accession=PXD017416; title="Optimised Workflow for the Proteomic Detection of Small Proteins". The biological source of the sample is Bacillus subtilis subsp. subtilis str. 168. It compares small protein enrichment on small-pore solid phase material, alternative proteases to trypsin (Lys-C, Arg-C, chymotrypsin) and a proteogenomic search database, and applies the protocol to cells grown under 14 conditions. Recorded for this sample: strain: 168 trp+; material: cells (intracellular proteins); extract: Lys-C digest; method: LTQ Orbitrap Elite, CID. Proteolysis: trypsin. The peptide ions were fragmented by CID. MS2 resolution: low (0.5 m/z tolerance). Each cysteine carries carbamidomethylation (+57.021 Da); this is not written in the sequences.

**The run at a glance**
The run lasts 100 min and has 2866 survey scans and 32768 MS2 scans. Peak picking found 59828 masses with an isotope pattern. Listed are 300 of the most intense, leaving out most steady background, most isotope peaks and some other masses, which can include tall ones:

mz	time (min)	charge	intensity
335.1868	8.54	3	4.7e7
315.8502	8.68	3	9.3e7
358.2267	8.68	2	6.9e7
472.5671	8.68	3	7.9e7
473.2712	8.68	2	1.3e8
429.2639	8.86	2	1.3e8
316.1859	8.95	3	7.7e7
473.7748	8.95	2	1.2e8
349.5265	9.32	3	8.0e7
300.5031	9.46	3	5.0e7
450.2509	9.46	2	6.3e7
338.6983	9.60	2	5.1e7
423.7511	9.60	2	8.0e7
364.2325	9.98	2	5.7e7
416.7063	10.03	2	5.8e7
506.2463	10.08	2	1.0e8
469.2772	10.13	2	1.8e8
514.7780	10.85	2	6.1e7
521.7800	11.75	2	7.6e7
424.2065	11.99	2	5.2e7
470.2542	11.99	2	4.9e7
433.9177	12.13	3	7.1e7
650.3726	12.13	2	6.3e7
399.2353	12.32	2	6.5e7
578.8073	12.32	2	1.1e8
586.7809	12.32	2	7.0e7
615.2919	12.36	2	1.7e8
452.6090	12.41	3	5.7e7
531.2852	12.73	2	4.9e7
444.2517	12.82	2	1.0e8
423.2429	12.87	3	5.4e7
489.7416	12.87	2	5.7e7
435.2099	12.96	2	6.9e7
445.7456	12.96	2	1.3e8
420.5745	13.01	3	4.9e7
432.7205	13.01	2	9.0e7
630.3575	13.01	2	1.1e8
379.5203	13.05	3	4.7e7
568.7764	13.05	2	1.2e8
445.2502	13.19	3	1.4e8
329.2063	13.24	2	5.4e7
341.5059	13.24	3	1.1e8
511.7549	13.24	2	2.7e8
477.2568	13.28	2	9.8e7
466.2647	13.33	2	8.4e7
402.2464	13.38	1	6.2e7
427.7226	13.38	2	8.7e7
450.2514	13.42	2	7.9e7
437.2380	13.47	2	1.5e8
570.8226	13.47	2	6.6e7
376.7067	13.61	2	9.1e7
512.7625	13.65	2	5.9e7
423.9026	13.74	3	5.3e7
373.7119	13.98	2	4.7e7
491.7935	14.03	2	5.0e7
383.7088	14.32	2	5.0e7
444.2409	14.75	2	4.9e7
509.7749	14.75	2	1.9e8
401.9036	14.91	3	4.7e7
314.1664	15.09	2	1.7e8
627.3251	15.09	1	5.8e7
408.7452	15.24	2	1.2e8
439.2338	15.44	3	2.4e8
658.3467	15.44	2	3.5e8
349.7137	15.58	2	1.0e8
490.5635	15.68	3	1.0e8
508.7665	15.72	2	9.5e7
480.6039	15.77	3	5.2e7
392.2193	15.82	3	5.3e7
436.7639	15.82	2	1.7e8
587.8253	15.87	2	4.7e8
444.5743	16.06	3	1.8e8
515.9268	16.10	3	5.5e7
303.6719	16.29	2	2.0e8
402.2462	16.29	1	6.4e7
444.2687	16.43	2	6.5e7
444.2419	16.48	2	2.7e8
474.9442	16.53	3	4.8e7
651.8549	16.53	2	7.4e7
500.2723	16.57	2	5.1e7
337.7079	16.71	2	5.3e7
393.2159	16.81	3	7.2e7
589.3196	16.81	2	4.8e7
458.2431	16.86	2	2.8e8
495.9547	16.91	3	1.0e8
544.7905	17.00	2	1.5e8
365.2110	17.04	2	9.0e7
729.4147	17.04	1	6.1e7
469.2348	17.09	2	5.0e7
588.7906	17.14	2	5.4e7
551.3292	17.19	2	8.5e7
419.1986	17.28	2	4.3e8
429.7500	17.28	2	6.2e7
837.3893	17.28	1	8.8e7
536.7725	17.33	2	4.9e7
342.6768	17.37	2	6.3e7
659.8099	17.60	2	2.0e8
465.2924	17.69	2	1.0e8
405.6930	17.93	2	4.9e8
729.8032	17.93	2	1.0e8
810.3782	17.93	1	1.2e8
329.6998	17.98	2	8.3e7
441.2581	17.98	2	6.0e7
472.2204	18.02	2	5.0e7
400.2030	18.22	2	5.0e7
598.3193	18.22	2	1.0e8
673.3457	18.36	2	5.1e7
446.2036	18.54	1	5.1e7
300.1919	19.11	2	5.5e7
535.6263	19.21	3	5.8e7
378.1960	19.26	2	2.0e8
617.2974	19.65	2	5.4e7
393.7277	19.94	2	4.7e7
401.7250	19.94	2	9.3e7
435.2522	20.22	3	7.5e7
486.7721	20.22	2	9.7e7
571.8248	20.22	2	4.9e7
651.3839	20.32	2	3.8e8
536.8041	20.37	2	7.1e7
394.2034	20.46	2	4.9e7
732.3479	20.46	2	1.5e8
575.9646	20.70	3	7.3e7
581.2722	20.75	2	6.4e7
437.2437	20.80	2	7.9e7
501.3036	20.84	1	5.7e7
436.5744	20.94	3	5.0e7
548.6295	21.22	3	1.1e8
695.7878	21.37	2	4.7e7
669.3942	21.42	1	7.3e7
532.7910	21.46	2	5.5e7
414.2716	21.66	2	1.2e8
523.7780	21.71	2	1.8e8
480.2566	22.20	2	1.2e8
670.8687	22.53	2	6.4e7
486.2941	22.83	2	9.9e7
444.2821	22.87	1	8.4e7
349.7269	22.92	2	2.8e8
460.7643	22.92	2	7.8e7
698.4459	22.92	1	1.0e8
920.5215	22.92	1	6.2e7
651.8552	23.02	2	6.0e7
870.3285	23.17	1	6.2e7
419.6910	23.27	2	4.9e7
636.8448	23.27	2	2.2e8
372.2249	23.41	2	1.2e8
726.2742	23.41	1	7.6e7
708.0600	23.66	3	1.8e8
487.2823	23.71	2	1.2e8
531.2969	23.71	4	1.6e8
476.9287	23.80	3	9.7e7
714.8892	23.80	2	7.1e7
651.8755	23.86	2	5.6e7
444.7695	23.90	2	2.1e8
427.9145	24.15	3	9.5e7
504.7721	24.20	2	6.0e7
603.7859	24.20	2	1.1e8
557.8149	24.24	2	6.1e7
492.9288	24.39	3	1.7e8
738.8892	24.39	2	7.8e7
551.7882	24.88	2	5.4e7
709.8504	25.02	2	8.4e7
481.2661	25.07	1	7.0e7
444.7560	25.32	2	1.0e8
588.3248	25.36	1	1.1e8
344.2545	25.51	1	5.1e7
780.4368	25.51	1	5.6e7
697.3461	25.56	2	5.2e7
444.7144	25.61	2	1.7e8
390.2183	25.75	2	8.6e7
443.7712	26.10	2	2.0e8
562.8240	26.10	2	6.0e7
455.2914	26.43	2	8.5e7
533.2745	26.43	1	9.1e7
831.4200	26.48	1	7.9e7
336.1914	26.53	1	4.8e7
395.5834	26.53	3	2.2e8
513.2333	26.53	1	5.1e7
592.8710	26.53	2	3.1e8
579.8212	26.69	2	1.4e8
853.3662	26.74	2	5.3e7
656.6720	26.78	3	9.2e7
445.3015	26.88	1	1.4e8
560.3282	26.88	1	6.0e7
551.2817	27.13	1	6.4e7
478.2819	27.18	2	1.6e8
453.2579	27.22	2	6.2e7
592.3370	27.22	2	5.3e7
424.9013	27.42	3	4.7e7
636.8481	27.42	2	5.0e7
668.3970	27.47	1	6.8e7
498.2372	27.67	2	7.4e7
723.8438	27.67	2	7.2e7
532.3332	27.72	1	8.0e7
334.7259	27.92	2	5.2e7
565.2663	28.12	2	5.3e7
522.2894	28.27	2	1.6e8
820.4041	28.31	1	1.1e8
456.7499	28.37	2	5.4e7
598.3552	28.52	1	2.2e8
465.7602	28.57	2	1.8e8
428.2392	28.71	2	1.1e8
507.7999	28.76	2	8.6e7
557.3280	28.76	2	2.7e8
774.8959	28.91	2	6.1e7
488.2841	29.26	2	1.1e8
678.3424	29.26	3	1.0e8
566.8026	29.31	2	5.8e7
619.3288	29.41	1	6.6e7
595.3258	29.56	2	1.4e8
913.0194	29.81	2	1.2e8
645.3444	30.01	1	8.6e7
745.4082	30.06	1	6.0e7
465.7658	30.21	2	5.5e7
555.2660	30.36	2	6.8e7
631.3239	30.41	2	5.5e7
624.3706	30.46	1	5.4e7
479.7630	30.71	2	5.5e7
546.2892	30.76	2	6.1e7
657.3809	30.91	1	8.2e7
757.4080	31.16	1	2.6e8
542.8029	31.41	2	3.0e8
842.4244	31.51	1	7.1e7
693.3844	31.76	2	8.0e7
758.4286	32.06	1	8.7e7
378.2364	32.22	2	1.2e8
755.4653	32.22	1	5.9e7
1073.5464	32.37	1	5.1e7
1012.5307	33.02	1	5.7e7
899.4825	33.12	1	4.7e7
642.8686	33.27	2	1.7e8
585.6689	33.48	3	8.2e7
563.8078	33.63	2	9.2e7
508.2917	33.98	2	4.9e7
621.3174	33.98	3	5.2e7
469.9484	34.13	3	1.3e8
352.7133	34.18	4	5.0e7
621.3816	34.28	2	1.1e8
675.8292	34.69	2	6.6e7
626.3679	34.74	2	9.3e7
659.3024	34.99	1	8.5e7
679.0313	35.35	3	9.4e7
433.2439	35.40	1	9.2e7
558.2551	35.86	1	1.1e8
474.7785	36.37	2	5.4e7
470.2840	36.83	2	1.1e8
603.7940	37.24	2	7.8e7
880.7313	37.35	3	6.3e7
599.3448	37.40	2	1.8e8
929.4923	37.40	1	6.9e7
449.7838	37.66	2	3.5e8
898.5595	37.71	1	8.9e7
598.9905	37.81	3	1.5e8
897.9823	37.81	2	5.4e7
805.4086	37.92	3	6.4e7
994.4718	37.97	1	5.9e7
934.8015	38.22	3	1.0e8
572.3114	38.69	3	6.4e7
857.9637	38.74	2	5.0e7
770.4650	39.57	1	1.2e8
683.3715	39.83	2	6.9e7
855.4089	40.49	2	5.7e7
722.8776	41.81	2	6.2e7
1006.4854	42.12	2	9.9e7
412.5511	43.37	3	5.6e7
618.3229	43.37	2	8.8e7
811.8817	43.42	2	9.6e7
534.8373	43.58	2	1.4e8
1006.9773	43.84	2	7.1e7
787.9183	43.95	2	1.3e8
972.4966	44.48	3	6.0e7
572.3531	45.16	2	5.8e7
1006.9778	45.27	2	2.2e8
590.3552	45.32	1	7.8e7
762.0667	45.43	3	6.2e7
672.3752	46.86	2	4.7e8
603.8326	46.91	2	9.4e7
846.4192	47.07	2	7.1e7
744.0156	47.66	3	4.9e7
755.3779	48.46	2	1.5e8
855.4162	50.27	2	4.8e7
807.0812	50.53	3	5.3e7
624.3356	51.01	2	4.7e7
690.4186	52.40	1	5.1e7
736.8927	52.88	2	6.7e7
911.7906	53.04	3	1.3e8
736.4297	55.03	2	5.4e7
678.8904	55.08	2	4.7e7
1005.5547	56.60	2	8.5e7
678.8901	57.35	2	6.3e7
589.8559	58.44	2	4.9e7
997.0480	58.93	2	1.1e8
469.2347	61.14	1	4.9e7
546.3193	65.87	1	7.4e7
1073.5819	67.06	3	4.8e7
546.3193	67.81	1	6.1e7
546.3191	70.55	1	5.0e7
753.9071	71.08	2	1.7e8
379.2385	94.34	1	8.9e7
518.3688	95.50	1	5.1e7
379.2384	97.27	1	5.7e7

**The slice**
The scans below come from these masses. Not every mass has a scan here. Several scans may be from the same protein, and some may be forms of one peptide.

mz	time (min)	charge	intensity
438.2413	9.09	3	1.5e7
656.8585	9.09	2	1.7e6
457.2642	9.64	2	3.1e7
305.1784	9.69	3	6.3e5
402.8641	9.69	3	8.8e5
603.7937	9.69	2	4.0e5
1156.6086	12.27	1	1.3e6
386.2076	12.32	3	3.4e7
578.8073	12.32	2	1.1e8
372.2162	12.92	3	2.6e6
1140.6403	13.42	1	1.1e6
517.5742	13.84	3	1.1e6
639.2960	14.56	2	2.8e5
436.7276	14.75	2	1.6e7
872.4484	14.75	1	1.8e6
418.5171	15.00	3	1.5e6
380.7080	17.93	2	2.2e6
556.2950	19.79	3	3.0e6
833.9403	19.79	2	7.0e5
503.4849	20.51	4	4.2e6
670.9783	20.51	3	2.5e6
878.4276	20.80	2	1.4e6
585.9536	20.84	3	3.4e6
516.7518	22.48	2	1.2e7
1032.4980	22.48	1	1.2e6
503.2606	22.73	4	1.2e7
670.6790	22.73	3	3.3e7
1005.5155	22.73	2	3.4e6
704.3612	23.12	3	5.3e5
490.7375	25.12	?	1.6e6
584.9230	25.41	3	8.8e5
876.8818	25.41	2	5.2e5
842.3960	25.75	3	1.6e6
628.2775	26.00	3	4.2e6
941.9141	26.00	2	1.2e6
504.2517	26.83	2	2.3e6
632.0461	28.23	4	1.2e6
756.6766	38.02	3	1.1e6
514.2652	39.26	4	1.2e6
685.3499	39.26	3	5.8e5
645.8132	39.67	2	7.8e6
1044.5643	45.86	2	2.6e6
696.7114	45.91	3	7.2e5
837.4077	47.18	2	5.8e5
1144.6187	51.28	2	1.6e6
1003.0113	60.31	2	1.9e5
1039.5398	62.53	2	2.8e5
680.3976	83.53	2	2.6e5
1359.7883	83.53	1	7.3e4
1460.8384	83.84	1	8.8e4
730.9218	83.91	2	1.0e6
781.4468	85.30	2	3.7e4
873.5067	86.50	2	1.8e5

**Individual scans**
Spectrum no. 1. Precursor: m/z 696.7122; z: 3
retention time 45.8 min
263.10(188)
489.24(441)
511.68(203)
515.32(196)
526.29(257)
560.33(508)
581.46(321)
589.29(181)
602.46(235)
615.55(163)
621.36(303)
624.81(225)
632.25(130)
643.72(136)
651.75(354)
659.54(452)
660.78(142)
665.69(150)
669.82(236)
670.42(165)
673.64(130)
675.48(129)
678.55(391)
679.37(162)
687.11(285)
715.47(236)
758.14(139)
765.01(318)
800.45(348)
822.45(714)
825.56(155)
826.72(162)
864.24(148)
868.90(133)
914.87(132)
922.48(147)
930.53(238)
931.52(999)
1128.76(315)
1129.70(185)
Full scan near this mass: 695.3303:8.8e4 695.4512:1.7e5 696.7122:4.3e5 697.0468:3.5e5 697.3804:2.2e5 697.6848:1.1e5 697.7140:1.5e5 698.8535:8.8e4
Fragment ions: y4 = 489.24, y5 = 560.33, b12-H2O^2 = 589.29, b13-H2O^2 = 624.81, y12^2 = 632.25, y6 = 659.54, b14^2 = 715.47, b15^2 = 765.01, b16^2 = 800.45, y7 = 822.45, b8 = 825.56, y16^2 = 826.72, b9 = 922.48, y18^2 = 931.52
Leading candidate: IIPIGTETPSVSAYVADVQK
Conf.: 90%
Protein: UPF0045 protein YqgV (yqgV, P54499)

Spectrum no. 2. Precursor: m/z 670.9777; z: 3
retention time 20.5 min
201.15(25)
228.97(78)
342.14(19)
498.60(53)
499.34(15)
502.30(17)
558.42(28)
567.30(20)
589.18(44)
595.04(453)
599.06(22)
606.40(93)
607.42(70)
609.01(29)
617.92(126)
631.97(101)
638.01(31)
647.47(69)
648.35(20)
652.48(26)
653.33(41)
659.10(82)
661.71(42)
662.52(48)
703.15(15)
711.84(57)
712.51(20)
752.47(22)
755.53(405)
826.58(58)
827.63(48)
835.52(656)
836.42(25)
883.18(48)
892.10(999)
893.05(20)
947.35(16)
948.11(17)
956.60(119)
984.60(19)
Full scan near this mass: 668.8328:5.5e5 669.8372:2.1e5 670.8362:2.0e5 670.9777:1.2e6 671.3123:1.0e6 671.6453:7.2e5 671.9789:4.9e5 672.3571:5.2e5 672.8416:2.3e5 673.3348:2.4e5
Fragment ions: a2 = 201.15, b2 = 228.97, b3 = 342.14, y8^2 = 498.60, y9^2 = 567.30, y14^3 = 595.04, y15-H2O^3 = 631.97, y10^2 = 647.47, y6 = 752.47, y12^2 = 755.53, y13^2 = 835.52, y14^2 = 892.10, y15^2 = 956.60
Leading candidate: VEICSECHPFYTGRQK
Conf.: 99%
Protein: Large ribosomal subunit protein bL31 (rpmE, Q03223)

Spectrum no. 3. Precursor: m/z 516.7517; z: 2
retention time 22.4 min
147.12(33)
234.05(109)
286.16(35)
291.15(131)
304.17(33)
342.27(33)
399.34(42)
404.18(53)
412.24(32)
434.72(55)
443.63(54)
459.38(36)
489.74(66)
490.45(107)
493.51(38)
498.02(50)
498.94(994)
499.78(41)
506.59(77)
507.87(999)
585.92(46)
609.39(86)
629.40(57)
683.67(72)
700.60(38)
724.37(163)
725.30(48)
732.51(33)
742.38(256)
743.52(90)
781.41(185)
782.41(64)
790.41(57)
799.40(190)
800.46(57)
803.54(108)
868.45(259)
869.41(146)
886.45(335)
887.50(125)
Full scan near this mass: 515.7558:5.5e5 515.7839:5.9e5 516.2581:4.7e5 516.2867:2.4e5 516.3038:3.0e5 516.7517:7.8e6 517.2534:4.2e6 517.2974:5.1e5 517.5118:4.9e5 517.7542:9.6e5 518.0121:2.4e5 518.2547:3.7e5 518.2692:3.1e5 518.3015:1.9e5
Fragment ions: y1 = 147.12, y2 = 234.05, y3 = 291.15, b3 = 399.34, y4 = 404.18, parent-H2O^2 = 507.87, b5 = 629.40, b6-H2O = 724.37, b6 = 742.38, b6 M+1 = 743.52, b7-H2O = 781.41, y7 = 790.41, b7 = 799.40, b7 M+1 = 800.46, b8-H2O = 868.45, b8 = 886.45, b8 M+1 = 887.50
Leading candidate: ELRDDLGSQ
Conf.: 99%
Protein: Uncharacterized protein YtxH (ytxH, P40780)

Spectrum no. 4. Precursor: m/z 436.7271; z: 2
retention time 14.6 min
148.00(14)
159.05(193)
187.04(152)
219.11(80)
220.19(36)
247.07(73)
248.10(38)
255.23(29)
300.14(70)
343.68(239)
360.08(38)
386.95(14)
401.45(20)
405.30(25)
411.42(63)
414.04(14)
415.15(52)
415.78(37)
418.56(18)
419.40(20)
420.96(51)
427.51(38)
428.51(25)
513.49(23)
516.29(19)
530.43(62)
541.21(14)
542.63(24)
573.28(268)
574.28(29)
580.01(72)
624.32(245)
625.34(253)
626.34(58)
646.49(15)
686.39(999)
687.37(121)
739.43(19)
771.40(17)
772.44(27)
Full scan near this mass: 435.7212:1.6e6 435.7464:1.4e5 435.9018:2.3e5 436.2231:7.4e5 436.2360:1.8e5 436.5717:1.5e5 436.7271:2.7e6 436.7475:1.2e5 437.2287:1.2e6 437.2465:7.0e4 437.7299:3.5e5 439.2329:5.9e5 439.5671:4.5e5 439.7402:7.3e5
Fragment ions: a2 = 159.05, b2 = 187.04, b3 = 300.14, y6^2 = 343.68, y3 = 360.08, y5 = 573.28, y5 M+1 = 574.28, y6 = 686.39, y6 M+1 = 687.37, b7 = 739.43
Leading candidate: SVIGRPED
Conf.: 99%
Protein: Large ribosomal subunit protein uL30 (rpmD, P19947)

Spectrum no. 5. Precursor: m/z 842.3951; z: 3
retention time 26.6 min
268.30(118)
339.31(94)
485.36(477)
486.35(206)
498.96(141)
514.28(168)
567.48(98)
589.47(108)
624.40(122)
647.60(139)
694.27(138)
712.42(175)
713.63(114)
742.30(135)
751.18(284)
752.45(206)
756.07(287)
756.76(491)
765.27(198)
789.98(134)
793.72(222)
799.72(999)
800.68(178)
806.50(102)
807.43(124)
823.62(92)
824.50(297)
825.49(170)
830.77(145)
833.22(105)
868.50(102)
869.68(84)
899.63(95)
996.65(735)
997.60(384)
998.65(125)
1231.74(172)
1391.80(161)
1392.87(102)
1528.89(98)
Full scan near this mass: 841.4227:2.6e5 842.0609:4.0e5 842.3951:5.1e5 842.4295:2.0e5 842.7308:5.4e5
Fragment ions: y8^2 = 498.96, b4 = 514.28, y9^2 = 567.48, y5 = 589.47, y10^2 = 647.60, b6 = 742.30, y6 = 752.45, b12^2 = 765.27, y7 = 899.63, y8 = 996.65, y8 M+1 = 997.60, b10 = 1231.74, b11 = 1391.80, b11 M+1 = 1392.87, b12 = 1528.89
Leading candidate: EEVRVEICSECHPFYTGRQK via the M+1 peak
Conf.: 85%
Protein: Large ribosomal subunit protein bL31 (rpmE, Q03223)

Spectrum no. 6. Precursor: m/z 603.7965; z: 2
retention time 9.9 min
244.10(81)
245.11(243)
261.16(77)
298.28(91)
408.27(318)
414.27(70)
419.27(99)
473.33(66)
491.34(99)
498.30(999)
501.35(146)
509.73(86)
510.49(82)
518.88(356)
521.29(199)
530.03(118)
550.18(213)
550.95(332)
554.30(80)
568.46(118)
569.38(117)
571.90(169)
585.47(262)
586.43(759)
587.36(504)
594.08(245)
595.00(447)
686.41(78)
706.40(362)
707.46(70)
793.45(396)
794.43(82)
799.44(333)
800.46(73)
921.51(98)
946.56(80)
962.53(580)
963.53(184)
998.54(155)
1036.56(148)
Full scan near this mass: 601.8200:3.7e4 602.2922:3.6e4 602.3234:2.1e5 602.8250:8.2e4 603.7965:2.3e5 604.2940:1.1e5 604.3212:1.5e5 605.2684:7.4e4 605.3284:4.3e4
Fragment ions: y2-NH3 = 244.10, y2 = 261.16, y3 = 408.27, b4 = 414.27, a5 = 473.33, b5 = 501.35, y9^2 = 518.88, y4 = 521.29, y10^2 = 554.30, parent-H2O^2 = 595.00, b7 = 686.41, y6 = 706.40, y6 M+1 = 707.46, y7 = 793.45, y7 M+1 = 794.43, b8 = 799.44, b8 M+1 = 800.46, y8 = 921.51, b9 = 946.56, y9 = 1036.56
Leading candidate: VADQSGQIM(ox)NK
Conf.: 99%
Protein: Uncharacterized protein YtxH (ytxH, P40780)

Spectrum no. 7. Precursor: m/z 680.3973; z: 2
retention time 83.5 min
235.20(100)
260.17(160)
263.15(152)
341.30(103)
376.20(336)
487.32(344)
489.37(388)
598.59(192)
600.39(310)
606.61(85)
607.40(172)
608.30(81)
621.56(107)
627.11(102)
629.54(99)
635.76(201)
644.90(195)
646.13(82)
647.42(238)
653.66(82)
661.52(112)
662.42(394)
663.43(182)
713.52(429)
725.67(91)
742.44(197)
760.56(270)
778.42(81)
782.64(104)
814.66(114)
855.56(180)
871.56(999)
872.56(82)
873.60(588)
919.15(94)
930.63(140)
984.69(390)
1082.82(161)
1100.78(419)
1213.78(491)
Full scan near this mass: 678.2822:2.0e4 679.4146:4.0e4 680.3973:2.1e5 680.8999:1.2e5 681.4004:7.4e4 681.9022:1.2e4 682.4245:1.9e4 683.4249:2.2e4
Fragment ions: a2 = 235.20, y3 = 260.17, b2 = 263.15, b3 = 376.20, y6 = 487.32, b4 = 489.37, y7 = 600.39, b6-H2O = 629.54, b6 = 647.42, y8 = 713.52, b7-H2O = 742.44, b7 = 760.56, y9 = 814.66, b8-H2O = 855.56, y10 = 871.56, y10 M+1 = 872.56, b8 = 873.60, b9 = 930.63, y11 = 984.69, b11 = 1100.78, b12 = 1213.78
Leading candidate: DFLIGTLIGGIIGA
Conf.: 99%
Protein: Uncharacterized protein YtxH (ytxH, P40780)

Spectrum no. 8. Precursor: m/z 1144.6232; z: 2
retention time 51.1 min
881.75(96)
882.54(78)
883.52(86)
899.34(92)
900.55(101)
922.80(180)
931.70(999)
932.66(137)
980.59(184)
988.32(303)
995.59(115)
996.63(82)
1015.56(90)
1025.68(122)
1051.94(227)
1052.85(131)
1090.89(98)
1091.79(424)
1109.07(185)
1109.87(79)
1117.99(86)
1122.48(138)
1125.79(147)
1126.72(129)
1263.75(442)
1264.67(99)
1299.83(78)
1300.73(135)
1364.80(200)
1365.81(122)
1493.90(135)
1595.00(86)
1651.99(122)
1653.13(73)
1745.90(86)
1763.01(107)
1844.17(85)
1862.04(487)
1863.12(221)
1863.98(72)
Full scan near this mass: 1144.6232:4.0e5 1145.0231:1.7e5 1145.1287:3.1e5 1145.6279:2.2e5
Fragment ions: y18^2 = 931.70, y9 = 980.59, y19^2 = 988.32, b10 = 1025.68, y12 = 1263.75, y12 M+1 = 1264.67, y13 = 1364.80, y13 M+1 = 1365.81, y14 = 1493.90, y15 = 1595.00, y16 = 1651.99, y16 M+1 = 1653.13, y18 = 1862.04, y18 M+1 = 1863.12
Leading candidate: VTIIPIGTETPSVSAYVADVQK
Conf.: 90%
Protein: UPF0045 protein YqgV (yqgV, P54499)

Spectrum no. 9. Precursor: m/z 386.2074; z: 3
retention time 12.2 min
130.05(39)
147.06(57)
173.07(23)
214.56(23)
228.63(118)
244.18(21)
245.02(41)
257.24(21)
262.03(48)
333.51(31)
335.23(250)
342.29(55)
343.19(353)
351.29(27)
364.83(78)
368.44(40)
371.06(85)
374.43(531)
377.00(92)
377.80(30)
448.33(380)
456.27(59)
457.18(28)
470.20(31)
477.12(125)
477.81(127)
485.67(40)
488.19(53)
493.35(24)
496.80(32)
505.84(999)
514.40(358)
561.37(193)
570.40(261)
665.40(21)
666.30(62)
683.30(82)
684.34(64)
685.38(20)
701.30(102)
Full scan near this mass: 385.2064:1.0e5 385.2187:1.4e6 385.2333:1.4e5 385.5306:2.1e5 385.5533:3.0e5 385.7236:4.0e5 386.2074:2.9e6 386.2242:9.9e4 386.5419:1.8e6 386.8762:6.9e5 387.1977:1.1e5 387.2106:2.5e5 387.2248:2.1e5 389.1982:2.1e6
Fragment ions: y1-NH3 = 130.05, y1 = 147.06, b4^2 = 228.63, b2 = 244.18, y2-NH3 = 245.02, b5^2 = 257.24, y2 = 262.03, b6^2 = 335.23, b3 = 343.19, y6^2 = 351.29, b8^2 = 448.33, b4 = 456.27, y4-H2O = 470.20, y4 = 488.19, b9-H2O^2 = 496.80, b9^2 = 505.84, y6-H2O = 683.30, y6 = 701.30
Leading candidate: RSVIGRPEDQ
Conf.: 99%
Protein: Large ribosomal subunit protein uL30 (rpmD, P19947)

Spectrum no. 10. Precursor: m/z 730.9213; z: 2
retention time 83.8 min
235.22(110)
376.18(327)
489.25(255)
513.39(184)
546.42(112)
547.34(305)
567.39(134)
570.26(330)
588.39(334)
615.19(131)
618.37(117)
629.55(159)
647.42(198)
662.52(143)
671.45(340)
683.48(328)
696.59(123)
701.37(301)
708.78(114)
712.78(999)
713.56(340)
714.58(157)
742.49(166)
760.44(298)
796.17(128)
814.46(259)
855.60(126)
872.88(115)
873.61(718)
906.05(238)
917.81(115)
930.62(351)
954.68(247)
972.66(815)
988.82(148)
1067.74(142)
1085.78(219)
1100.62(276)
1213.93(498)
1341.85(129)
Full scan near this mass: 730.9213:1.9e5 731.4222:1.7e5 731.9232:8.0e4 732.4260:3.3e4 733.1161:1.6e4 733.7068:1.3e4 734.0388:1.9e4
Compared with scan 7, this peptide measures about 101.05 Da heavier. Shared peaks include scan 7's b3, b4, b6, b7, b8, b9, b11 and b12. Moved by the same mass: that scan's y6 to 588.39 (y7 here), y7 to 701.37 (y8 here), y8 to 814.46 (y9 here), y10 to 972.66 (y11 here), y11 to 1085.78 (y12 here).
Fragment ions: a2 = 235.22, b3 = 376.18, b4 = 489.25, y6-H2O = 513.39, b5 = 546.42, y7 = 588.39, b6-H2O = 629.55, b6 = 647.42, y8 = 701.37, b7-H2O = 742.49, b7 = 760.44, y9 = 814.46, b8-H2O = 855.60, b8 = 873.61, b9 = 930.62, y11-H2O = 954.68, y11 = 972.66, y12-H2O = 1067.74, y12 = 1085.78, b11 = 1100.62, b12 = 1213.93, b14 = 1341.85
Leading candidate: DFLIGTLIGGIIGAT
Conf.: 99%
Protein: Uncharacterized protein YtxH (ytxH, P40780)

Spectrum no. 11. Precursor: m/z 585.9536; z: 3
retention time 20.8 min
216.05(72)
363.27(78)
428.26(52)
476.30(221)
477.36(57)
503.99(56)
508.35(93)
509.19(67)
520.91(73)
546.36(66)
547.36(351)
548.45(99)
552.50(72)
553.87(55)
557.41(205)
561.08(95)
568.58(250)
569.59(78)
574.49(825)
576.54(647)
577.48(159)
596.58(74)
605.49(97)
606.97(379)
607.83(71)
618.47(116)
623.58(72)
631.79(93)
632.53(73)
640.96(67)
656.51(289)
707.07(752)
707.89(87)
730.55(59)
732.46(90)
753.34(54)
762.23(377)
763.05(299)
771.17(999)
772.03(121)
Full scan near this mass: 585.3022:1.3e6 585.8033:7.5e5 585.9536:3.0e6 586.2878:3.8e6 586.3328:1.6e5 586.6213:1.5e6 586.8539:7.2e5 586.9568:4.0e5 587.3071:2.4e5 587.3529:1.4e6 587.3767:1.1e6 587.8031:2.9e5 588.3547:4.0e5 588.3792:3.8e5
Fragment ions: b2 = 216.05, y3 = 363.27, b4-NH3 = 428.26, y4 = 476.30, y4 M+1 = 477.36, y5 = 547.36, y5 M+1 = 548.45, y10^2 = 557.41, b11^2 = 605.49, y11^2 = 606.97, y6 = 618.47, b12-H2O^2 = 631.79, b12^2 = 640.96, y12^2 = 656.51, y13^2 = 707.07, y7 = 732.46, y14^2 = 771.17
Leading candidate: TNQTVVHEDNAAIRGM
Conf.: 99%
Protein: Large ribosomal subunit protein uL30 (rpmD, P19947)

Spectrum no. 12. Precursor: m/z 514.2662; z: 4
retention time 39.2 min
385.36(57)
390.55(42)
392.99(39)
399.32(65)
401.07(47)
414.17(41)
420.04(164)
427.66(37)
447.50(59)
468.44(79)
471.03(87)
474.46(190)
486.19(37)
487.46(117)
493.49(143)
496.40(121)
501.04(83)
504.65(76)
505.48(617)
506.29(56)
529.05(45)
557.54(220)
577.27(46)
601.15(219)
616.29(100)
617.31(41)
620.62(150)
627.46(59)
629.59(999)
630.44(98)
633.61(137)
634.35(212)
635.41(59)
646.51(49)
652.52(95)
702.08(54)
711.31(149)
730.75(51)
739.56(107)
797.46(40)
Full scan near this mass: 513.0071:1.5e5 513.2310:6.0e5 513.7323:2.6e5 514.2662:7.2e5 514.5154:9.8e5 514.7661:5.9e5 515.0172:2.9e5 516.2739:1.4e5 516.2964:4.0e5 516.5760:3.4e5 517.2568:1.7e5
Fragment ions: y12^3 = 420.04, y13^3 = 474.46, y14^3 = 493.49, y10^2 = 557.54, b6 = 577.27, y11^2 = 601.15, b7-H2O = 616.29, b7-H2O M+1 = 617.31, y12^2 = 629.59, y18^3 = 633.61, b7 = 634.35, b7 M+1 = 635.41, y19^3 = 652.52, y13^2 = 711.31, y14^2 = 739.56, b8 = 797.46
Leading candidate: VGSFDAGYGSGYLARIVGHK
Conf.: 99%
Protein: 1,4-dihydroxy-2-naphthoyl-CoA synthase (menB, P23966)

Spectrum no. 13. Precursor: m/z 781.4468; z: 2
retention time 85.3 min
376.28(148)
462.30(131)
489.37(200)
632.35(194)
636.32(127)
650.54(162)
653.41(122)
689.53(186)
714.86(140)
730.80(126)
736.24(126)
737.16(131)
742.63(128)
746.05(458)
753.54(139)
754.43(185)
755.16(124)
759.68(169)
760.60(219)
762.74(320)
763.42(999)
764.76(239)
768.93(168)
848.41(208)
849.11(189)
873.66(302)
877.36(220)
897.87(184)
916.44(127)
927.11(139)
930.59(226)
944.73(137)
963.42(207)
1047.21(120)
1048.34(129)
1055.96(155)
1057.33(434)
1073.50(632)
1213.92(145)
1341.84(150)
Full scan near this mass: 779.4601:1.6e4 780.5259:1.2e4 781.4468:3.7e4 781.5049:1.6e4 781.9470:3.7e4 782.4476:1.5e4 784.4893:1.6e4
Relative to scan 10, this peptide measures about 101.05 Da heavier. The peaks in common include scan 10's b3, b4, b7, b8, b9, b12 and b14. Shifted by that mass: scan 10's y7 to 689.53 (y8 here), y11 to 1073.50 (y12 here).
Fragment ions: b3 = 376.28, y5 = 462.30, b4 = 489.37, y7 = 632.35, y8 = 689.53, b7-H2O = 742.63, b7 = 760.60, b8 = 873.66, b9 = 930.59, y12 = 1073.50, b12 = 1213.92, b14 = 1341.84
Leading candidate: DFLIGTLIGGIIGATT
Conf.: 99%
Protein: Uncharacterized protein YtxH (ytxH, P40780)

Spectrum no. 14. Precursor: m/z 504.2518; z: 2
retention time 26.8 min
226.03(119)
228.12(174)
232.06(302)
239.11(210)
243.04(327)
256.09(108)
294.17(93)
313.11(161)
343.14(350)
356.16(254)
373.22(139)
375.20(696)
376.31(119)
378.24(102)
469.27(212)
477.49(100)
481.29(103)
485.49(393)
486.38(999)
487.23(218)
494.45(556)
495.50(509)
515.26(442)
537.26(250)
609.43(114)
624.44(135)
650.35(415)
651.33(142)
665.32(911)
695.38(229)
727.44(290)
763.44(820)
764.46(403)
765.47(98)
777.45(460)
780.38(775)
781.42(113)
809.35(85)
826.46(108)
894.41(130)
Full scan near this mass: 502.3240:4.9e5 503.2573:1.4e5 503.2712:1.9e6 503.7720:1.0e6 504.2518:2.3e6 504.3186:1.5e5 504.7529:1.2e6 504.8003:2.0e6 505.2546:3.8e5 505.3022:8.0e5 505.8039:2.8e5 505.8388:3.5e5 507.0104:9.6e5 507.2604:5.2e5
Fragment ions: b2 = 228.12, y2 = 313.11, b3 = 343.14, y3 = 469.27, y5 = 665.32, b6 = 695.38, y6 = 780.38, y6 M+1 = 781.42, b7-NH3 = 809.35, b7 = 826.46, y7 = 894.41
Leading candidate: INDPVRMY
Conf.: 99%
Protein: RNA polymerase sigma factor SigA (sigA, P06224)

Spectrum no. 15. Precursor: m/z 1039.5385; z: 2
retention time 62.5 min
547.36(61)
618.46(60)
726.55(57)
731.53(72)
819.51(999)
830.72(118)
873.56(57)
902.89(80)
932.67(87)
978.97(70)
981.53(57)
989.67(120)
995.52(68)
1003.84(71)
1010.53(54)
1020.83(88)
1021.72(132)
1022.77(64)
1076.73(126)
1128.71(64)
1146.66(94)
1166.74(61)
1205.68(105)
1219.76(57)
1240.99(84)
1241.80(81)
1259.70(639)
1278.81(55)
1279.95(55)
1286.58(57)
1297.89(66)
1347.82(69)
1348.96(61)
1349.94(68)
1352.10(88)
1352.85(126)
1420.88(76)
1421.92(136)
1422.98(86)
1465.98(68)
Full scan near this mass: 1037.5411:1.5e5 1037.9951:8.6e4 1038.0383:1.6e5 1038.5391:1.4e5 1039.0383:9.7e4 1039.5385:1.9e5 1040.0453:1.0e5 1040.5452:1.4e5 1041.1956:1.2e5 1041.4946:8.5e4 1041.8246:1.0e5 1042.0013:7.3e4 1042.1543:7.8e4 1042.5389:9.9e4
Fragment ions: b6 = 726.55, y7 = 819.51, b7 = 873.56, y8 = 932.67, y9 = 989.67, y10 = 1076.73, b10-H2O = 1128.71, b10 = 1146.66, y11 = 1205.68, b11 = 1259.70, y12 = 1352.85, y13 = 1465.98
Leading candidate: EEQIILFESGIPGFLEEK
Conf.: 90%
Protein: Flagellar assembly factor FliW (fliW, P96503)

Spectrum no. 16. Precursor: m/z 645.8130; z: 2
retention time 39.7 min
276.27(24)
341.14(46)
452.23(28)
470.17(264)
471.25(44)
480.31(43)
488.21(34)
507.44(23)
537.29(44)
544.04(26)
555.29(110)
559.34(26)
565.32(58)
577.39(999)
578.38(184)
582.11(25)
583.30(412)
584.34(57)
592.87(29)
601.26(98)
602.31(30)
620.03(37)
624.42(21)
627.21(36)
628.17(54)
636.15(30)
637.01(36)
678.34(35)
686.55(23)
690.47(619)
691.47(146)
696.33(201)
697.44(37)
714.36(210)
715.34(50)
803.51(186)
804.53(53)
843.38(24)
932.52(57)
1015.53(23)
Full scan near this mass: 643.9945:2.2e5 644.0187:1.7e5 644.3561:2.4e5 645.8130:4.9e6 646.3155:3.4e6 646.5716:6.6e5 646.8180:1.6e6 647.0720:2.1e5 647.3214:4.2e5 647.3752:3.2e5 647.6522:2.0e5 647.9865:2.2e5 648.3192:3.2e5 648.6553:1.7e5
Fragment ions: nothing assigned
Leading candidate: unknown

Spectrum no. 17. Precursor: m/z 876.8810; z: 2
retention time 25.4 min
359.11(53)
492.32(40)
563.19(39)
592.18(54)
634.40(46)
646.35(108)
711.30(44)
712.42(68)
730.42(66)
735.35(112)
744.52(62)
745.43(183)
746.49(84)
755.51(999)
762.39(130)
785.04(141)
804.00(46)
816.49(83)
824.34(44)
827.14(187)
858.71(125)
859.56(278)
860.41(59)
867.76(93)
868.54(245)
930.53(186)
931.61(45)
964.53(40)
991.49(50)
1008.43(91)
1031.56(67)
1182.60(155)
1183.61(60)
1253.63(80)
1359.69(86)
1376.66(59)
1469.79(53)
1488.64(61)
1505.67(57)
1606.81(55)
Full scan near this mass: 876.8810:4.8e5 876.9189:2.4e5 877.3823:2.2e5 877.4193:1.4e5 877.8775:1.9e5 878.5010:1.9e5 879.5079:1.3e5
Fragment ions: y3-H2O = 359.11, y4 = 492.32, y5 = 563.19, y6 = 634.40, y7-NH3 = 745.43, y7-NH3 M+1 = 746.49, y13^2 = 755.51, y7 = 762.39, parent-H2O^2 = 867.76, y9 = 964.53, b8 = 991.49, b12-NH3 = 1359.69, b12 = 1376.66, b13-NH3 = 1488.64, b13 = 1505.67
Leading candidate: QDMREEAMQAADETK
Conf.: 99%
Protein: Uncharacterized protein YtxH (ytxH, P40780)

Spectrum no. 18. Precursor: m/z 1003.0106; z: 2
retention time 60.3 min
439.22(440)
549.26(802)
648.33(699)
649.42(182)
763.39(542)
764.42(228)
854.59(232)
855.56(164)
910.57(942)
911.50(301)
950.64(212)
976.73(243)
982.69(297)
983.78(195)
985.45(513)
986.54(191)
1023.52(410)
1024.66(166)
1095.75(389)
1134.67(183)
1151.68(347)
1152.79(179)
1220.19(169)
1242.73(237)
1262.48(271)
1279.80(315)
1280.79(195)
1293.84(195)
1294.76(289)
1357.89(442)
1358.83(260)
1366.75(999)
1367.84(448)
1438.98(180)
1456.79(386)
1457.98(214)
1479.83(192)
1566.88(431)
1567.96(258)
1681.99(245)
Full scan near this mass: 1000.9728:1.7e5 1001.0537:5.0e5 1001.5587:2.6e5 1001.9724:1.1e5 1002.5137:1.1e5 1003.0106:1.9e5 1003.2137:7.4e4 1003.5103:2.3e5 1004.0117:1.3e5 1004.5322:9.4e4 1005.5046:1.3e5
Fragment ions: b4 = 439.22, y5 = 549.26, y6 = 648.33, y6 M+1 = 649.42, y7 = 763.39, y7 M+1 = 764.42, b8 = 854.59, b8 M+1 = 855.56, y8 = 910.57, y8 M+1 = 911.50, b9 = 982.69, b9 M+1 = 983.78, y9 = 1023.52, y9 M+1 = 1024.66, b10 = 1095.75, y10-NH3 = 1134.67, y10 = 1151.68, y10 M+1 = 1152.79, b11 = 1242.73, y11 = 1279.80, y11 M+1 = 1280.79, b12 = 1357.89, b12 M+1 = 1358.83, y12 = 1366.75, y12 M+1 = 1367.84, b13-H2O = 1438.98, b13 = 1456.79, b13 M+1 = 1457.98, y13 = 1479.83, y14 = 1566.88, y14 M+1 = 1567.96, y15 = 1681.99
Leading candidate: PLLDSLSQQIFDVGEESK
Conf.: 99%
Protein: Uncharacterized oxidoreductase YfjR (yfjR, O34969)

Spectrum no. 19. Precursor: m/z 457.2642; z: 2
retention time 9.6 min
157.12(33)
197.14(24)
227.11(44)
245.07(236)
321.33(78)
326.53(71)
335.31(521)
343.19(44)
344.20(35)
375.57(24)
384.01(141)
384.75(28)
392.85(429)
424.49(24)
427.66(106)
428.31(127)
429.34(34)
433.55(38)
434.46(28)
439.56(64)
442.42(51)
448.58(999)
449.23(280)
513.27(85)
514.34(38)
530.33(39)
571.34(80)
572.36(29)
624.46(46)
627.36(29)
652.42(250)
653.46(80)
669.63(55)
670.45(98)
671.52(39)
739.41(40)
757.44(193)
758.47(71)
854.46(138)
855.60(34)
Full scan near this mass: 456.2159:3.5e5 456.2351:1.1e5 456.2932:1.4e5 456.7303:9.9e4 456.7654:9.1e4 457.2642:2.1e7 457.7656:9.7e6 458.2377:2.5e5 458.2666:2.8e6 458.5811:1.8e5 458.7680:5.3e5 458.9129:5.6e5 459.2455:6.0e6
Against scan 9, this peptide measures about 243.09 Da lighter. Shared peaks include that scan's b3 and b6^2. Shifted by that mass: scan 9's y4 to 245.07 (y2 here).
Fragment ions: y2 = 245.07, b6^2 = 335.31, b3 = 343.19, b7^2 or y3-NH3 = 384.01, a4 = 428.31, parent-H2O^2 = 448.58, parent-NH3^2 = 449.23, b5 = 513.27, b5 M+1 = 514.34, y5 = 571.34, y5 M+1 = 572.36, b6-NH3 or y6-H2O = 652.42, b6 = 669.63, y6 = 670.45, y6 M+1 = 671.52, y7-H2O = 739.41, y7 = 757.44, y7 M+1 = 758.47
Leading candidate: RSVIGRPE
Conf.: 99%
Protein: Large ribosomal subunit protein uL30 (rpmD, P19947)

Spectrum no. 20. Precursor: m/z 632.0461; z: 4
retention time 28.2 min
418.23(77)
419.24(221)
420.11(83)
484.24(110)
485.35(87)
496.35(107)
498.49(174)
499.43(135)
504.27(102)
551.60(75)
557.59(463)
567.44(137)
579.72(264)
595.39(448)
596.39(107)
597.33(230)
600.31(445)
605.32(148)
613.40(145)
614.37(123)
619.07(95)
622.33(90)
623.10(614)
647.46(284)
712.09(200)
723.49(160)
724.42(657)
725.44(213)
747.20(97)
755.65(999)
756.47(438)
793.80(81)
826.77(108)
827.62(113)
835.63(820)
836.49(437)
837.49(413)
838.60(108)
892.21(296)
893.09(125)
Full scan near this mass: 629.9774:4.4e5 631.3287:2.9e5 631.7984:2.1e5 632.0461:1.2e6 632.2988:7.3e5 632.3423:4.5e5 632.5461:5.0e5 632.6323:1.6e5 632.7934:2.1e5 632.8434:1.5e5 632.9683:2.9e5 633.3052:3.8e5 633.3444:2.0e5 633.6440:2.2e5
Fragment ions: y13^3 = 557.59, y9^2 = 567.44, y14^3 or b5-H2O = 595.39, b5 = 613.40, y10^2 = 647.46, y11^2 = 712.09, b6-H2O = 724.42, b6-H2O M+1 = 725.44, y12^2 = 755.65, y13^2 = 835.63, y14^2 = 892.21
Leading candidate: EEVRVEICSECHPFYTGRQK via the M+1 peak
Conf.: 60%
Competing matches: EEVRVEICSECHPFYTGRQ(deam)K (15%); EEVR(cit)VEICSECHPFYTGRQK (10%)
Protein: Large ribosomal subunit protein bL31 (rpmE, Q03223)

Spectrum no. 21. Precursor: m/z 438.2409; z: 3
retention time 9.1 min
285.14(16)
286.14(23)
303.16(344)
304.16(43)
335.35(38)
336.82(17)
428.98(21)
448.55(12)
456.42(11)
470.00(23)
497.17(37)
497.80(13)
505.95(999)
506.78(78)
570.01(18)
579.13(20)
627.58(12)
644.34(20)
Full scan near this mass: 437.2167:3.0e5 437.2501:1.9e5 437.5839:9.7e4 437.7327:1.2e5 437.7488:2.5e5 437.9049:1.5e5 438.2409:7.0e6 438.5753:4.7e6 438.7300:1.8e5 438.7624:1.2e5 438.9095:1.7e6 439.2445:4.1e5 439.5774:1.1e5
Relative to scan 9, the neutral mass is about 156.10 Da heavier. Shared peaks include that scan's b6^2 and b9^2. Shifted by that mass: that scan's y1 to 303.16 (y2 here), y4 to 644.34 (y5 here).
Fragment ions: y2-NH3 = 286.14, y2 = 303.16, b6^2 = 335.35, b9^2 = 505.95, y5 = 644.34
Leading candidate: RSVIGRPEDQR
Conf.: 99%
Protein: Large ribosomal subunit protein uL30 (rpmD, P19947)

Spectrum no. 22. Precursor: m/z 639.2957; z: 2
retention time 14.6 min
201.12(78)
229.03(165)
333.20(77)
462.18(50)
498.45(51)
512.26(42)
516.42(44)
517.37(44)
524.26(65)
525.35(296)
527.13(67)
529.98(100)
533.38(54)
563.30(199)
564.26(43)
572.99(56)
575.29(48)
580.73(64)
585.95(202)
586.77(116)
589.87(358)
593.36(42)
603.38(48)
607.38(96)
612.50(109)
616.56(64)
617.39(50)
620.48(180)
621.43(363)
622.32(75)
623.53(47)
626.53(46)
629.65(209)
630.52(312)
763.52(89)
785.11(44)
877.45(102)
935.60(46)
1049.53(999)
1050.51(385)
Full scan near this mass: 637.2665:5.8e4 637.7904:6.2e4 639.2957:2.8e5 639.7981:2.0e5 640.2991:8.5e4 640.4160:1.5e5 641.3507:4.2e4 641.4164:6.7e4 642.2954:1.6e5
Fragment ions: a2 = 201.12, b2 = 229.03, y3 = 333.20, y4 = 462.18, y10^2 = 525.35, y5 = 563.30, y5 M+1 = 564.26, y11-H2O^2 = 580.73, y11^2 = 589.87, parent-H2O^2 = 630.52, y7 = 763.52, y8 = 877.45, y10 = 1049.53, y10 M+1 = 1050.51
Leading candidate: VEN(deam)GNEATESVK
Conf.: 90%
Protein: Glyoxal reductase (yvgN, O32210)

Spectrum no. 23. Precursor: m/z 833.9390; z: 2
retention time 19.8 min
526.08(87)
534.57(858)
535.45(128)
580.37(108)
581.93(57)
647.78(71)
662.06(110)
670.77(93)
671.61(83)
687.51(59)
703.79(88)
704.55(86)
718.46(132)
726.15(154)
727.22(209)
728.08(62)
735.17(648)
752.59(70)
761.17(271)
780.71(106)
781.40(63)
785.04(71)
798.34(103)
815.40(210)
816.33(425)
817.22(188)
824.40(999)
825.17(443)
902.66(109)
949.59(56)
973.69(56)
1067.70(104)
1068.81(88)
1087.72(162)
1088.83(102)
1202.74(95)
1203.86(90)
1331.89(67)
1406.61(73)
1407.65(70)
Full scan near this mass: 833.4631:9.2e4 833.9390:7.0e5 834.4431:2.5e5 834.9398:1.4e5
Fragment ions: b5 = 580.37, b11^2 = 581.93, y6 = 718.46, y13-H2O^2 = 726.15, y13^2 = 735.17, b14^2 = 761.17, y8 = 902.66, b9 = 949.59, y9 = 973.69, y10 = 1087.72, y10 M+1 = 1088.83, y11 = 1202.74, y11 M+1 = 1203.86, y12 = 1331.89
Leading candidate: VVHEDNAAIRGMINK
Conf.: 99%
Protein: Large ribosomal subunit protein uL30 (rpmD, P19947)

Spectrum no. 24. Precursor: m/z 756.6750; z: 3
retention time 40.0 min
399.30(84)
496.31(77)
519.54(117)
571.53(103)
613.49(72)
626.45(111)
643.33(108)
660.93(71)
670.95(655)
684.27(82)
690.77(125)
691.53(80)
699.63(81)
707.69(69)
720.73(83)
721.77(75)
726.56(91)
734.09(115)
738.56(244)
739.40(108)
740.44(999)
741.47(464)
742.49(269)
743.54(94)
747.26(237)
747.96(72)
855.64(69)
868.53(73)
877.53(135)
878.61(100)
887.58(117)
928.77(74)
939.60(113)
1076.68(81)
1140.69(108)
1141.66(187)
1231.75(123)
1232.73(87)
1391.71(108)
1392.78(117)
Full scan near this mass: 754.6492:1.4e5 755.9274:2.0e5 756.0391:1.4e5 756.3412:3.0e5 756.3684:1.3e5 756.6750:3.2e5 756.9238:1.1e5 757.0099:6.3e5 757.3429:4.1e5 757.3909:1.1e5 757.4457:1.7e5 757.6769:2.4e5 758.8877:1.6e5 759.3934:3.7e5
Fragment ions: y8^2 = 519.54, b5 = 613.49, y5-NH3 = 626.45, y5 = 643.33, y16^3 = 670.95, y6 = 740.44, y6 M+1 = 741.47, b7 = 855.64, y7 = 877.53, b10 = 1231.75, b10 M+1 = 1232.73, b11 = 1391.71, b11 M+1 = 1392.78
Leading candidate: EEVRVEICSECHPFYTGR
Conf.: 90%
Protein: Large ribosomal subunit protein bL31 (rpmE, Q03223)

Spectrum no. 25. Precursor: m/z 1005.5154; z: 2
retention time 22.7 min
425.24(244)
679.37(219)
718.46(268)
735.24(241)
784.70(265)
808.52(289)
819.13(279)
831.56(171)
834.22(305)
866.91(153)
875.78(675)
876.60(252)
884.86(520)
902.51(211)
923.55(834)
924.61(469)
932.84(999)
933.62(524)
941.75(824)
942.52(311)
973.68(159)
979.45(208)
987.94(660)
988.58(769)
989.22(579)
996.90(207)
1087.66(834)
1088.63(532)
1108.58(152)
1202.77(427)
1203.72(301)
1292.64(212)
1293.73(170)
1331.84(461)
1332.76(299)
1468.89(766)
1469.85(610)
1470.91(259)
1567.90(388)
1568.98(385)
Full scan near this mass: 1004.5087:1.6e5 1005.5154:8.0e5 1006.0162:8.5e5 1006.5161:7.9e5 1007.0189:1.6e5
Relative to scan 23, the neutral mass is about 343.15 Da heavier. The peaks in common include scan 23's y6, y8, y9, y10, y11, y12 and y13^2. Moved by the same mass, divided by the ion's charge: that scan's b5 to 923.55 (b8 here), b9 to 1292.64 (b12 here), b14^2 to 932.84 (b17^2 here).
Fragment ions: b4-H2O = 425.24, b6 = 679.37, y6 = 718.46, y13^2 = 735.24, y14^2 = 784.70, b7 = 808.52, b15^2 = 819.13, y7 = 831.56, y15^2 = 834.22, b16^2 or y16-H2O^2 = 875.78, y16^2 = 884.86, y8 = 902.51, b8 = 923.55, b8 M+1 = 924.61, b17^2 = 932.84, y9 = 973.68, parent-H2O^2 = 996.90, y10 = 1087.66, y10 M+1 = 1088.63, b10 = 1108.58, y11 = 1202.77, y11 M+1 = 1203.72, b12 = 1292.64, b12 M+1 = 1293.73, y12 = 1331.84, y12 M+1 = 1332.76, y13 = 1468.89, y13 M+1 = 1469.85, y14 = 1567.90, y14 M+1 = 1568.98
Leading candidate: NQTVVHEDNAAIRGMINK
Conf.: 99%
Protein: Large ribosomal subunit protein uL30 (rpmD, P19947)

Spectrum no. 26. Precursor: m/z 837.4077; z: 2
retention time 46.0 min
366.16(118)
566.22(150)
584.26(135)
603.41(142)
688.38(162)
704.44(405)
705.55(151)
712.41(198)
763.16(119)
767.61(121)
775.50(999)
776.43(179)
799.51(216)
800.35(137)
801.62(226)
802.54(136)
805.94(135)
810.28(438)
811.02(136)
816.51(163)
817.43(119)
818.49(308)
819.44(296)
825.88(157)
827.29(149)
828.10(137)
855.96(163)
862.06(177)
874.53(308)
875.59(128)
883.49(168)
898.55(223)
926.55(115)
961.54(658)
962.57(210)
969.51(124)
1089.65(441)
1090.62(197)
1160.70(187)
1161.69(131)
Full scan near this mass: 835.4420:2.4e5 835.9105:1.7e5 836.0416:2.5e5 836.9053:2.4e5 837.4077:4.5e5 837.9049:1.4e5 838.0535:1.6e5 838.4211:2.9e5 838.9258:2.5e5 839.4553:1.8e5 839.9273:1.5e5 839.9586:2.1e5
Fragment ions: nothing assigned
Leading candidate: no peptide assigned

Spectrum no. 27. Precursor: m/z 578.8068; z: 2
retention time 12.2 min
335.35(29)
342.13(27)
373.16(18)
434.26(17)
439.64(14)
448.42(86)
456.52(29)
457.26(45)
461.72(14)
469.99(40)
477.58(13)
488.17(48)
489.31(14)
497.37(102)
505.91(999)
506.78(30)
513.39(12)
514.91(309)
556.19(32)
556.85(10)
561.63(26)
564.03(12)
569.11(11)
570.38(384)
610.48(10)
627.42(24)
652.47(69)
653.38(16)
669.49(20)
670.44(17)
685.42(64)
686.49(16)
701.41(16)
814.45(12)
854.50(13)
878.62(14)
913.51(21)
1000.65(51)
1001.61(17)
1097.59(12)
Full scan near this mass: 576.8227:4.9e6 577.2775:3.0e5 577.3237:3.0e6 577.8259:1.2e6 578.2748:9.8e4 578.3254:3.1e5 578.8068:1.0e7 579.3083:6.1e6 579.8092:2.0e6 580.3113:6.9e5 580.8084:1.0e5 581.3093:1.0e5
Same neutral mass as scan 9, at another charge and at about the same time. Recurring here: that scan's b4, b6^2, b9^2 and y4.
Fragment ions: b6^2 = 335.35, b8^2 or y8-H2O^2 = 448.42, b4 = 456.52, y8^2 = 457.26, y4 = 488.17, y4 M+1 = 489.31, b9^2 = 505.91, y5-NH3 = 627.42, b6-NH3 = 652.47, b6-NH3 M+1 = 653.38, b6 = 669.49, y8 = 913.51, y9 = 1000.65, y9 M+1 = 1001.61
Leading candidate: RSVIGRPEDQ
Conf.: 99%
Protein: Large ribosomal subunit protein uL30 (rpmD, P19947)

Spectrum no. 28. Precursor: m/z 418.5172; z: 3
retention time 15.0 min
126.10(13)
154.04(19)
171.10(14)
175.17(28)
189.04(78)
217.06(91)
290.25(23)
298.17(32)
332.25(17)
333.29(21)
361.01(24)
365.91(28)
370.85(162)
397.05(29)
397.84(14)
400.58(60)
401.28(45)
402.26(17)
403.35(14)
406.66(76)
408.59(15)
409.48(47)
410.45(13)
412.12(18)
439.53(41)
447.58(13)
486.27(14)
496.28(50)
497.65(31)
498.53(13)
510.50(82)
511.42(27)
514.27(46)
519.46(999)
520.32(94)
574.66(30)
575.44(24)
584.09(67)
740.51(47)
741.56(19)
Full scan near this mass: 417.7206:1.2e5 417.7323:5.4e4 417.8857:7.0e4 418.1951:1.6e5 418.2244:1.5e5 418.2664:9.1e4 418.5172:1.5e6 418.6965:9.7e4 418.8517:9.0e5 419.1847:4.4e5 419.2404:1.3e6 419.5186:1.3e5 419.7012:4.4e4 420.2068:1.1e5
Compared with scan 24, the neutral mass is about 1014.47 Da lighter. The peaks in common include that scan's y6 and y8^2. Shifted by that mass: scan 24's b10 to 217.06 (b2 here).
Fragment ions: y1 = 175.17, b2 = 217.06, y3 = 333.29, y6^2 or b6-H2O^2 = 370.85, y7^2 = 439.53, y8-H2O^2 = 510.50, b4 = 514.27, y8^2 = 519.46, y9^2 = 584.09, y6 = 740.51, y6 M+1 = 741.56
Leading candidate: SECHPFYTGR
Conf.: 99%
Protein: Large ribosomal subunit protein bL31 (rpmE, Q03223)

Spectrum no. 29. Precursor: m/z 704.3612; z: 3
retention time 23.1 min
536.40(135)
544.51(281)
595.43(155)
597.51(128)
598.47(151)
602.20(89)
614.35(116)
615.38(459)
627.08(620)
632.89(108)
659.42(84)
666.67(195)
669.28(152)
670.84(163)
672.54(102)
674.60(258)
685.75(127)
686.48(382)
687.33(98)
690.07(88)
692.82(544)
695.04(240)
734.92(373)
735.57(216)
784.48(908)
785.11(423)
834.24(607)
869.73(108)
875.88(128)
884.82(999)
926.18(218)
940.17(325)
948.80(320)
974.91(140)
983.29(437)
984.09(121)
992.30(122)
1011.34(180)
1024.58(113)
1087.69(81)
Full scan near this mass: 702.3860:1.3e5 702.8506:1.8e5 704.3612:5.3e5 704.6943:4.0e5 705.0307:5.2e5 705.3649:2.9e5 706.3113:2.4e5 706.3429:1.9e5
Compared with scan 25, this peptide measures about 101.05 Da heavier. Recurring here: scan 25's y10, y13^2, y14^2, y15^2 and y16^2. Shifted by that mass, divided by the ion's charge: that scan's b8 to 1024.58 (b9 here), b15^2 to 869.73 (b16^2 here), b17^2 to 983.29 (b18^2 here).
Fragment ions: y11^2 = 602.20, y12^2 = 666.67, y18^3 = 670.84, y13^2 = 734.92, y14^2 = 784.48, y15^2 = 834.24, b16^2 = 869.73, y16^2 = 884.82, b17^2 = 926.18, y17^2 = 948.80, b18^2 = 983.29, b9 = 1024.58, y10 = 1087.69
Leading candidate: TNQTVVHEDNAAIRGMINK
Conf.: 99%
Protein: Large ribosomal subunit protein uL30 (rpmD, P19947)

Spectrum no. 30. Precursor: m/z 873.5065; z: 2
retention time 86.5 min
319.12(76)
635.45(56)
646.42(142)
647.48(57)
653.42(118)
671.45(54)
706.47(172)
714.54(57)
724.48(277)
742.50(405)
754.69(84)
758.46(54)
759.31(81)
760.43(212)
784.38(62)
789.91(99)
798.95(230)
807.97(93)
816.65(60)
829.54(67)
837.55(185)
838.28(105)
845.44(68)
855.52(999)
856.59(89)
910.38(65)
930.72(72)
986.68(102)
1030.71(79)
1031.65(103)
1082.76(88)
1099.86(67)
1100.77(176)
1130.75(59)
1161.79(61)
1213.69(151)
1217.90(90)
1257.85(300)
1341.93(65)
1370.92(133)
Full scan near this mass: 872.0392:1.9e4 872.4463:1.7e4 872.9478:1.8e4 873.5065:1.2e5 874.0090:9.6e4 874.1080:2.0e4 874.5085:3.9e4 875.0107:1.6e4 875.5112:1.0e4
Relative to scan 13, this peptide measures about 184.12 Da heavier. Recurring here: scan 13's b7, b9, b12 and b14. Shifted by that mass: that scan's y5 to 646.42 (y7 here), y7 to 816.65 (y9 here), y12 to 1257.85 (y14 here).
Fragment ions: y7 = 646.42, b7-H2O = 742.50, y8 = 759.31, b7 = 760.43, y9 = 816.65, a8 = 845.44, b8-H2O = 855.52, b8-H2O M+1 = 856.59, b9 = 930.72, y11 = 986.68, b11-H2O = 1082.76, y12 = 1099.86, b11 = 1100.77, b12 = 1213.69, y14 = 1257.85, b14 = 1341.93, y15 = 1370.92
Leading candidate: DFLIGTLIGGIIGATTAL
Conf.: 99%
Protein: Uncharacterized protein YtxH (ytxH, P40780)

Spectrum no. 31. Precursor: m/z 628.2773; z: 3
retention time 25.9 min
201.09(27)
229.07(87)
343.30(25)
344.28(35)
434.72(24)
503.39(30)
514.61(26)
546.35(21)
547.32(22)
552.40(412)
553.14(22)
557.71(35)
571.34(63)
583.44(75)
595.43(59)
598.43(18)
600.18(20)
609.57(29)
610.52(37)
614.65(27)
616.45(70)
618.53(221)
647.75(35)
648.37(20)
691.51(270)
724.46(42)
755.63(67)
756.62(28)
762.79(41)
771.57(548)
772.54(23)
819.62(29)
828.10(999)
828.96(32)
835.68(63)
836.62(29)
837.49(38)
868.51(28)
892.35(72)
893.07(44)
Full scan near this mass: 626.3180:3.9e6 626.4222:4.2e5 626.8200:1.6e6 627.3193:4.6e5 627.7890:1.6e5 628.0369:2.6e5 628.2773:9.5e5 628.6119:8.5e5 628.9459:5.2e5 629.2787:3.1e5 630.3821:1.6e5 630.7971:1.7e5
Relative to scan 2, this peptide measures about 128.10 Da lighter. The peaks in common include scan 2's b2. Moved by the same mass, divided by the ion's charge: that scan's y8^2 to 434.72 (y7^2 here), y9^2 to 503.39 (y8^2 here), y10^2 to 583.44 (y9^2 here), y12^2 to 691.51 (y11^2 here), y14^2 to 828.10 (y13^2 here).
Fragment ions: a2 = 201.09, b2 = 229.07, y7^2 = 434.72, y8^2 = 503.39, y13^3 = 552.40, b5-H2O = 571.34, y9^2 = 583.44, y10^2 = 647.75, y11^2 = 691.51, y12^2 or y6 = 771.57, y13^2 = 828.10, y7 = 868.51, y14^2 = 892.35
Leading candidate: VEICSECHPFYTGRQ
Conf.: 99%
Protein: Large ribosomal subunit protein bL31 (rpmE, Q03223)

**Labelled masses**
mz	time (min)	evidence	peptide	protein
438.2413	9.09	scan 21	RSVIGRPEDQR	rpmD
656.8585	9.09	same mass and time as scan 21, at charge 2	RSVIGRPEDQR	rpmD
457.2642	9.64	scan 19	RSVIGRPE	rpmD
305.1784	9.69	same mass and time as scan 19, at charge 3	RSVIGRPE	rpmD
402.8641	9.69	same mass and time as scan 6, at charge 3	VADQSGQIM(ox)NK	ytxH
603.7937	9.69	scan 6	VADQSGQIM(ox)NK	ytxH
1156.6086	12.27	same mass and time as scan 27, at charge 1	RSVIGRPEDQ	rpmD
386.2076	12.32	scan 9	RSVIGRPEDQ	rpmD
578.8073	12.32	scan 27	RSVIGRPEDQ	rpmD
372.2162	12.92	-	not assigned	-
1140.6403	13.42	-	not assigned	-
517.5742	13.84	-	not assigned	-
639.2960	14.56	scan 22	VEN(deam)GNEATESVK	yvgN
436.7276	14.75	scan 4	SVIGRPED	rpmD
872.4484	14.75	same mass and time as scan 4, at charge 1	SVIGRPED	rpmD
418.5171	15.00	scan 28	SECHPFYTGR	rpmE
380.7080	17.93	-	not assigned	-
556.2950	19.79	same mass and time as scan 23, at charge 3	VVHEDNAAIRGMINK	rpmD
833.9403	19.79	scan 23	VVHEDNAAIRGMINK	rpmD
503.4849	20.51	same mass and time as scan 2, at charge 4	VEICSECHPFYTGRQK	rpmE
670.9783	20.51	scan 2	VEICSECHPFYTGRQK	rpmE
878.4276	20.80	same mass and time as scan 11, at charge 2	TNQTVVHEDNAAIRGM	rpmD
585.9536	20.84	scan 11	TNQTVVHEDNAAIRGM	rpmD
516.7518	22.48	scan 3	ELRDDLGSQ	ytxH
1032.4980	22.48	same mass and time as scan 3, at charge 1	ELRDDLGSQ	ytxH
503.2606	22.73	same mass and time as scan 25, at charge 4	NQTVVHEDNAAIRGMINK	rpmD
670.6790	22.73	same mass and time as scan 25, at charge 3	NQTVVHEDNAAIRGMINK	rpmD
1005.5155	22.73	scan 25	NQTVVHEDNAAIRGMINK	rpmD
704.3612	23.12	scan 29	TNQTVVHEDNAAIRGMINK	rpmD
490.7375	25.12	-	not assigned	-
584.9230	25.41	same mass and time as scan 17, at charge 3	QDMREEAMQAADETK	ytxH
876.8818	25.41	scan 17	QDMREEAMQAADETK	ytxH
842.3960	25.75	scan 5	EEVRVEICSECHPFYTGRQK via the M+1 peak	rpmE
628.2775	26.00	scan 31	VEICSECHPFYTGRQ	rpmE
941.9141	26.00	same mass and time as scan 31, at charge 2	VEICSECHPFYTGRQ	rpmE
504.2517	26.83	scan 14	INDPVRMY	sigA
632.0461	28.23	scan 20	EEVRVEICSECHPFYTGRQK via the M+1 peak (modification uncertain)	rpmE
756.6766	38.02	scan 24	EEVRVEICSECHPFYTGR	rpmE
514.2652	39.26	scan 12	VGSFDAGYGSGYLARIVGHK	menB
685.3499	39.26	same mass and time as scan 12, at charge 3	VGSFDAGYGSGYLARIVGHK	menB
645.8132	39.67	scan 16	not assigned	-
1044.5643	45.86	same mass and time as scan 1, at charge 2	IIPIGTETPSVSAYVADVQK	yqgV
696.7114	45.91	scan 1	IIPIGTETPSVSAYVADVQK	yqgV
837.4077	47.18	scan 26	not assigned	-
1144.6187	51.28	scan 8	VTIIPIGTETPSVSAYVADVQK	yqgV
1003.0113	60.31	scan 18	PLLDSLSQQIFDVGEESK	yfjR
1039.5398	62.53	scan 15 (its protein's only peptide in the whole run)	EEQIILFESGIPGFLEEK	fliW (rests on one peptide)
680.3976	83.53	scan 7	DFLIGTLIGGIIGA	ytxH
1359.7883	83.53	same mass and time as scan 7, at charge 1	DFLIGTLIGGIIGA	ytxH
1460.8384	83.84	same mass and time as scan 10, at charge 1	DFLIGTLIGGIIGAT	ytxH
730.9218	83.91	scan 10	DFLIGTLIGGIIGAT	ytxH
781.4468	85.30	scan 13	DFLIGTLIGGIIGATT	ytxH
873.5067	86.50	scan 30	DFLIGTLIGGIIGATTAL	ytxH

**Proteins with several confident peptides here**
- Scans 1 and 8: 2 peptides of UPF0045 protein YqgV (yqgV, P54499). These scans cover residues 6-27 of its 104 residues.
- Scans 2, 5, 20, 24, 28 and 31: 5 peptides of Large ribosomal subunit protein bL31 (rpmE, Q03223). These scans cover residues 29-48 of its 66 residues.
- Scans 3, 6, 7, 10, 13, 17 and 30: 7 peptides of Uncharacterized protein YtxH (ytxH, P40780). These scans cover residues 10-27, 36-44, 81-91 and 111-125 of its 151 residues.
- Scans 4, 9, 11, 19, 21, 23, 25, 27 and 29: 8 peptides of Large ribosomal subunit protein uL30 (rpmD, P19947). These scans cover residues 10-20 and 31-49 of its 59 residues.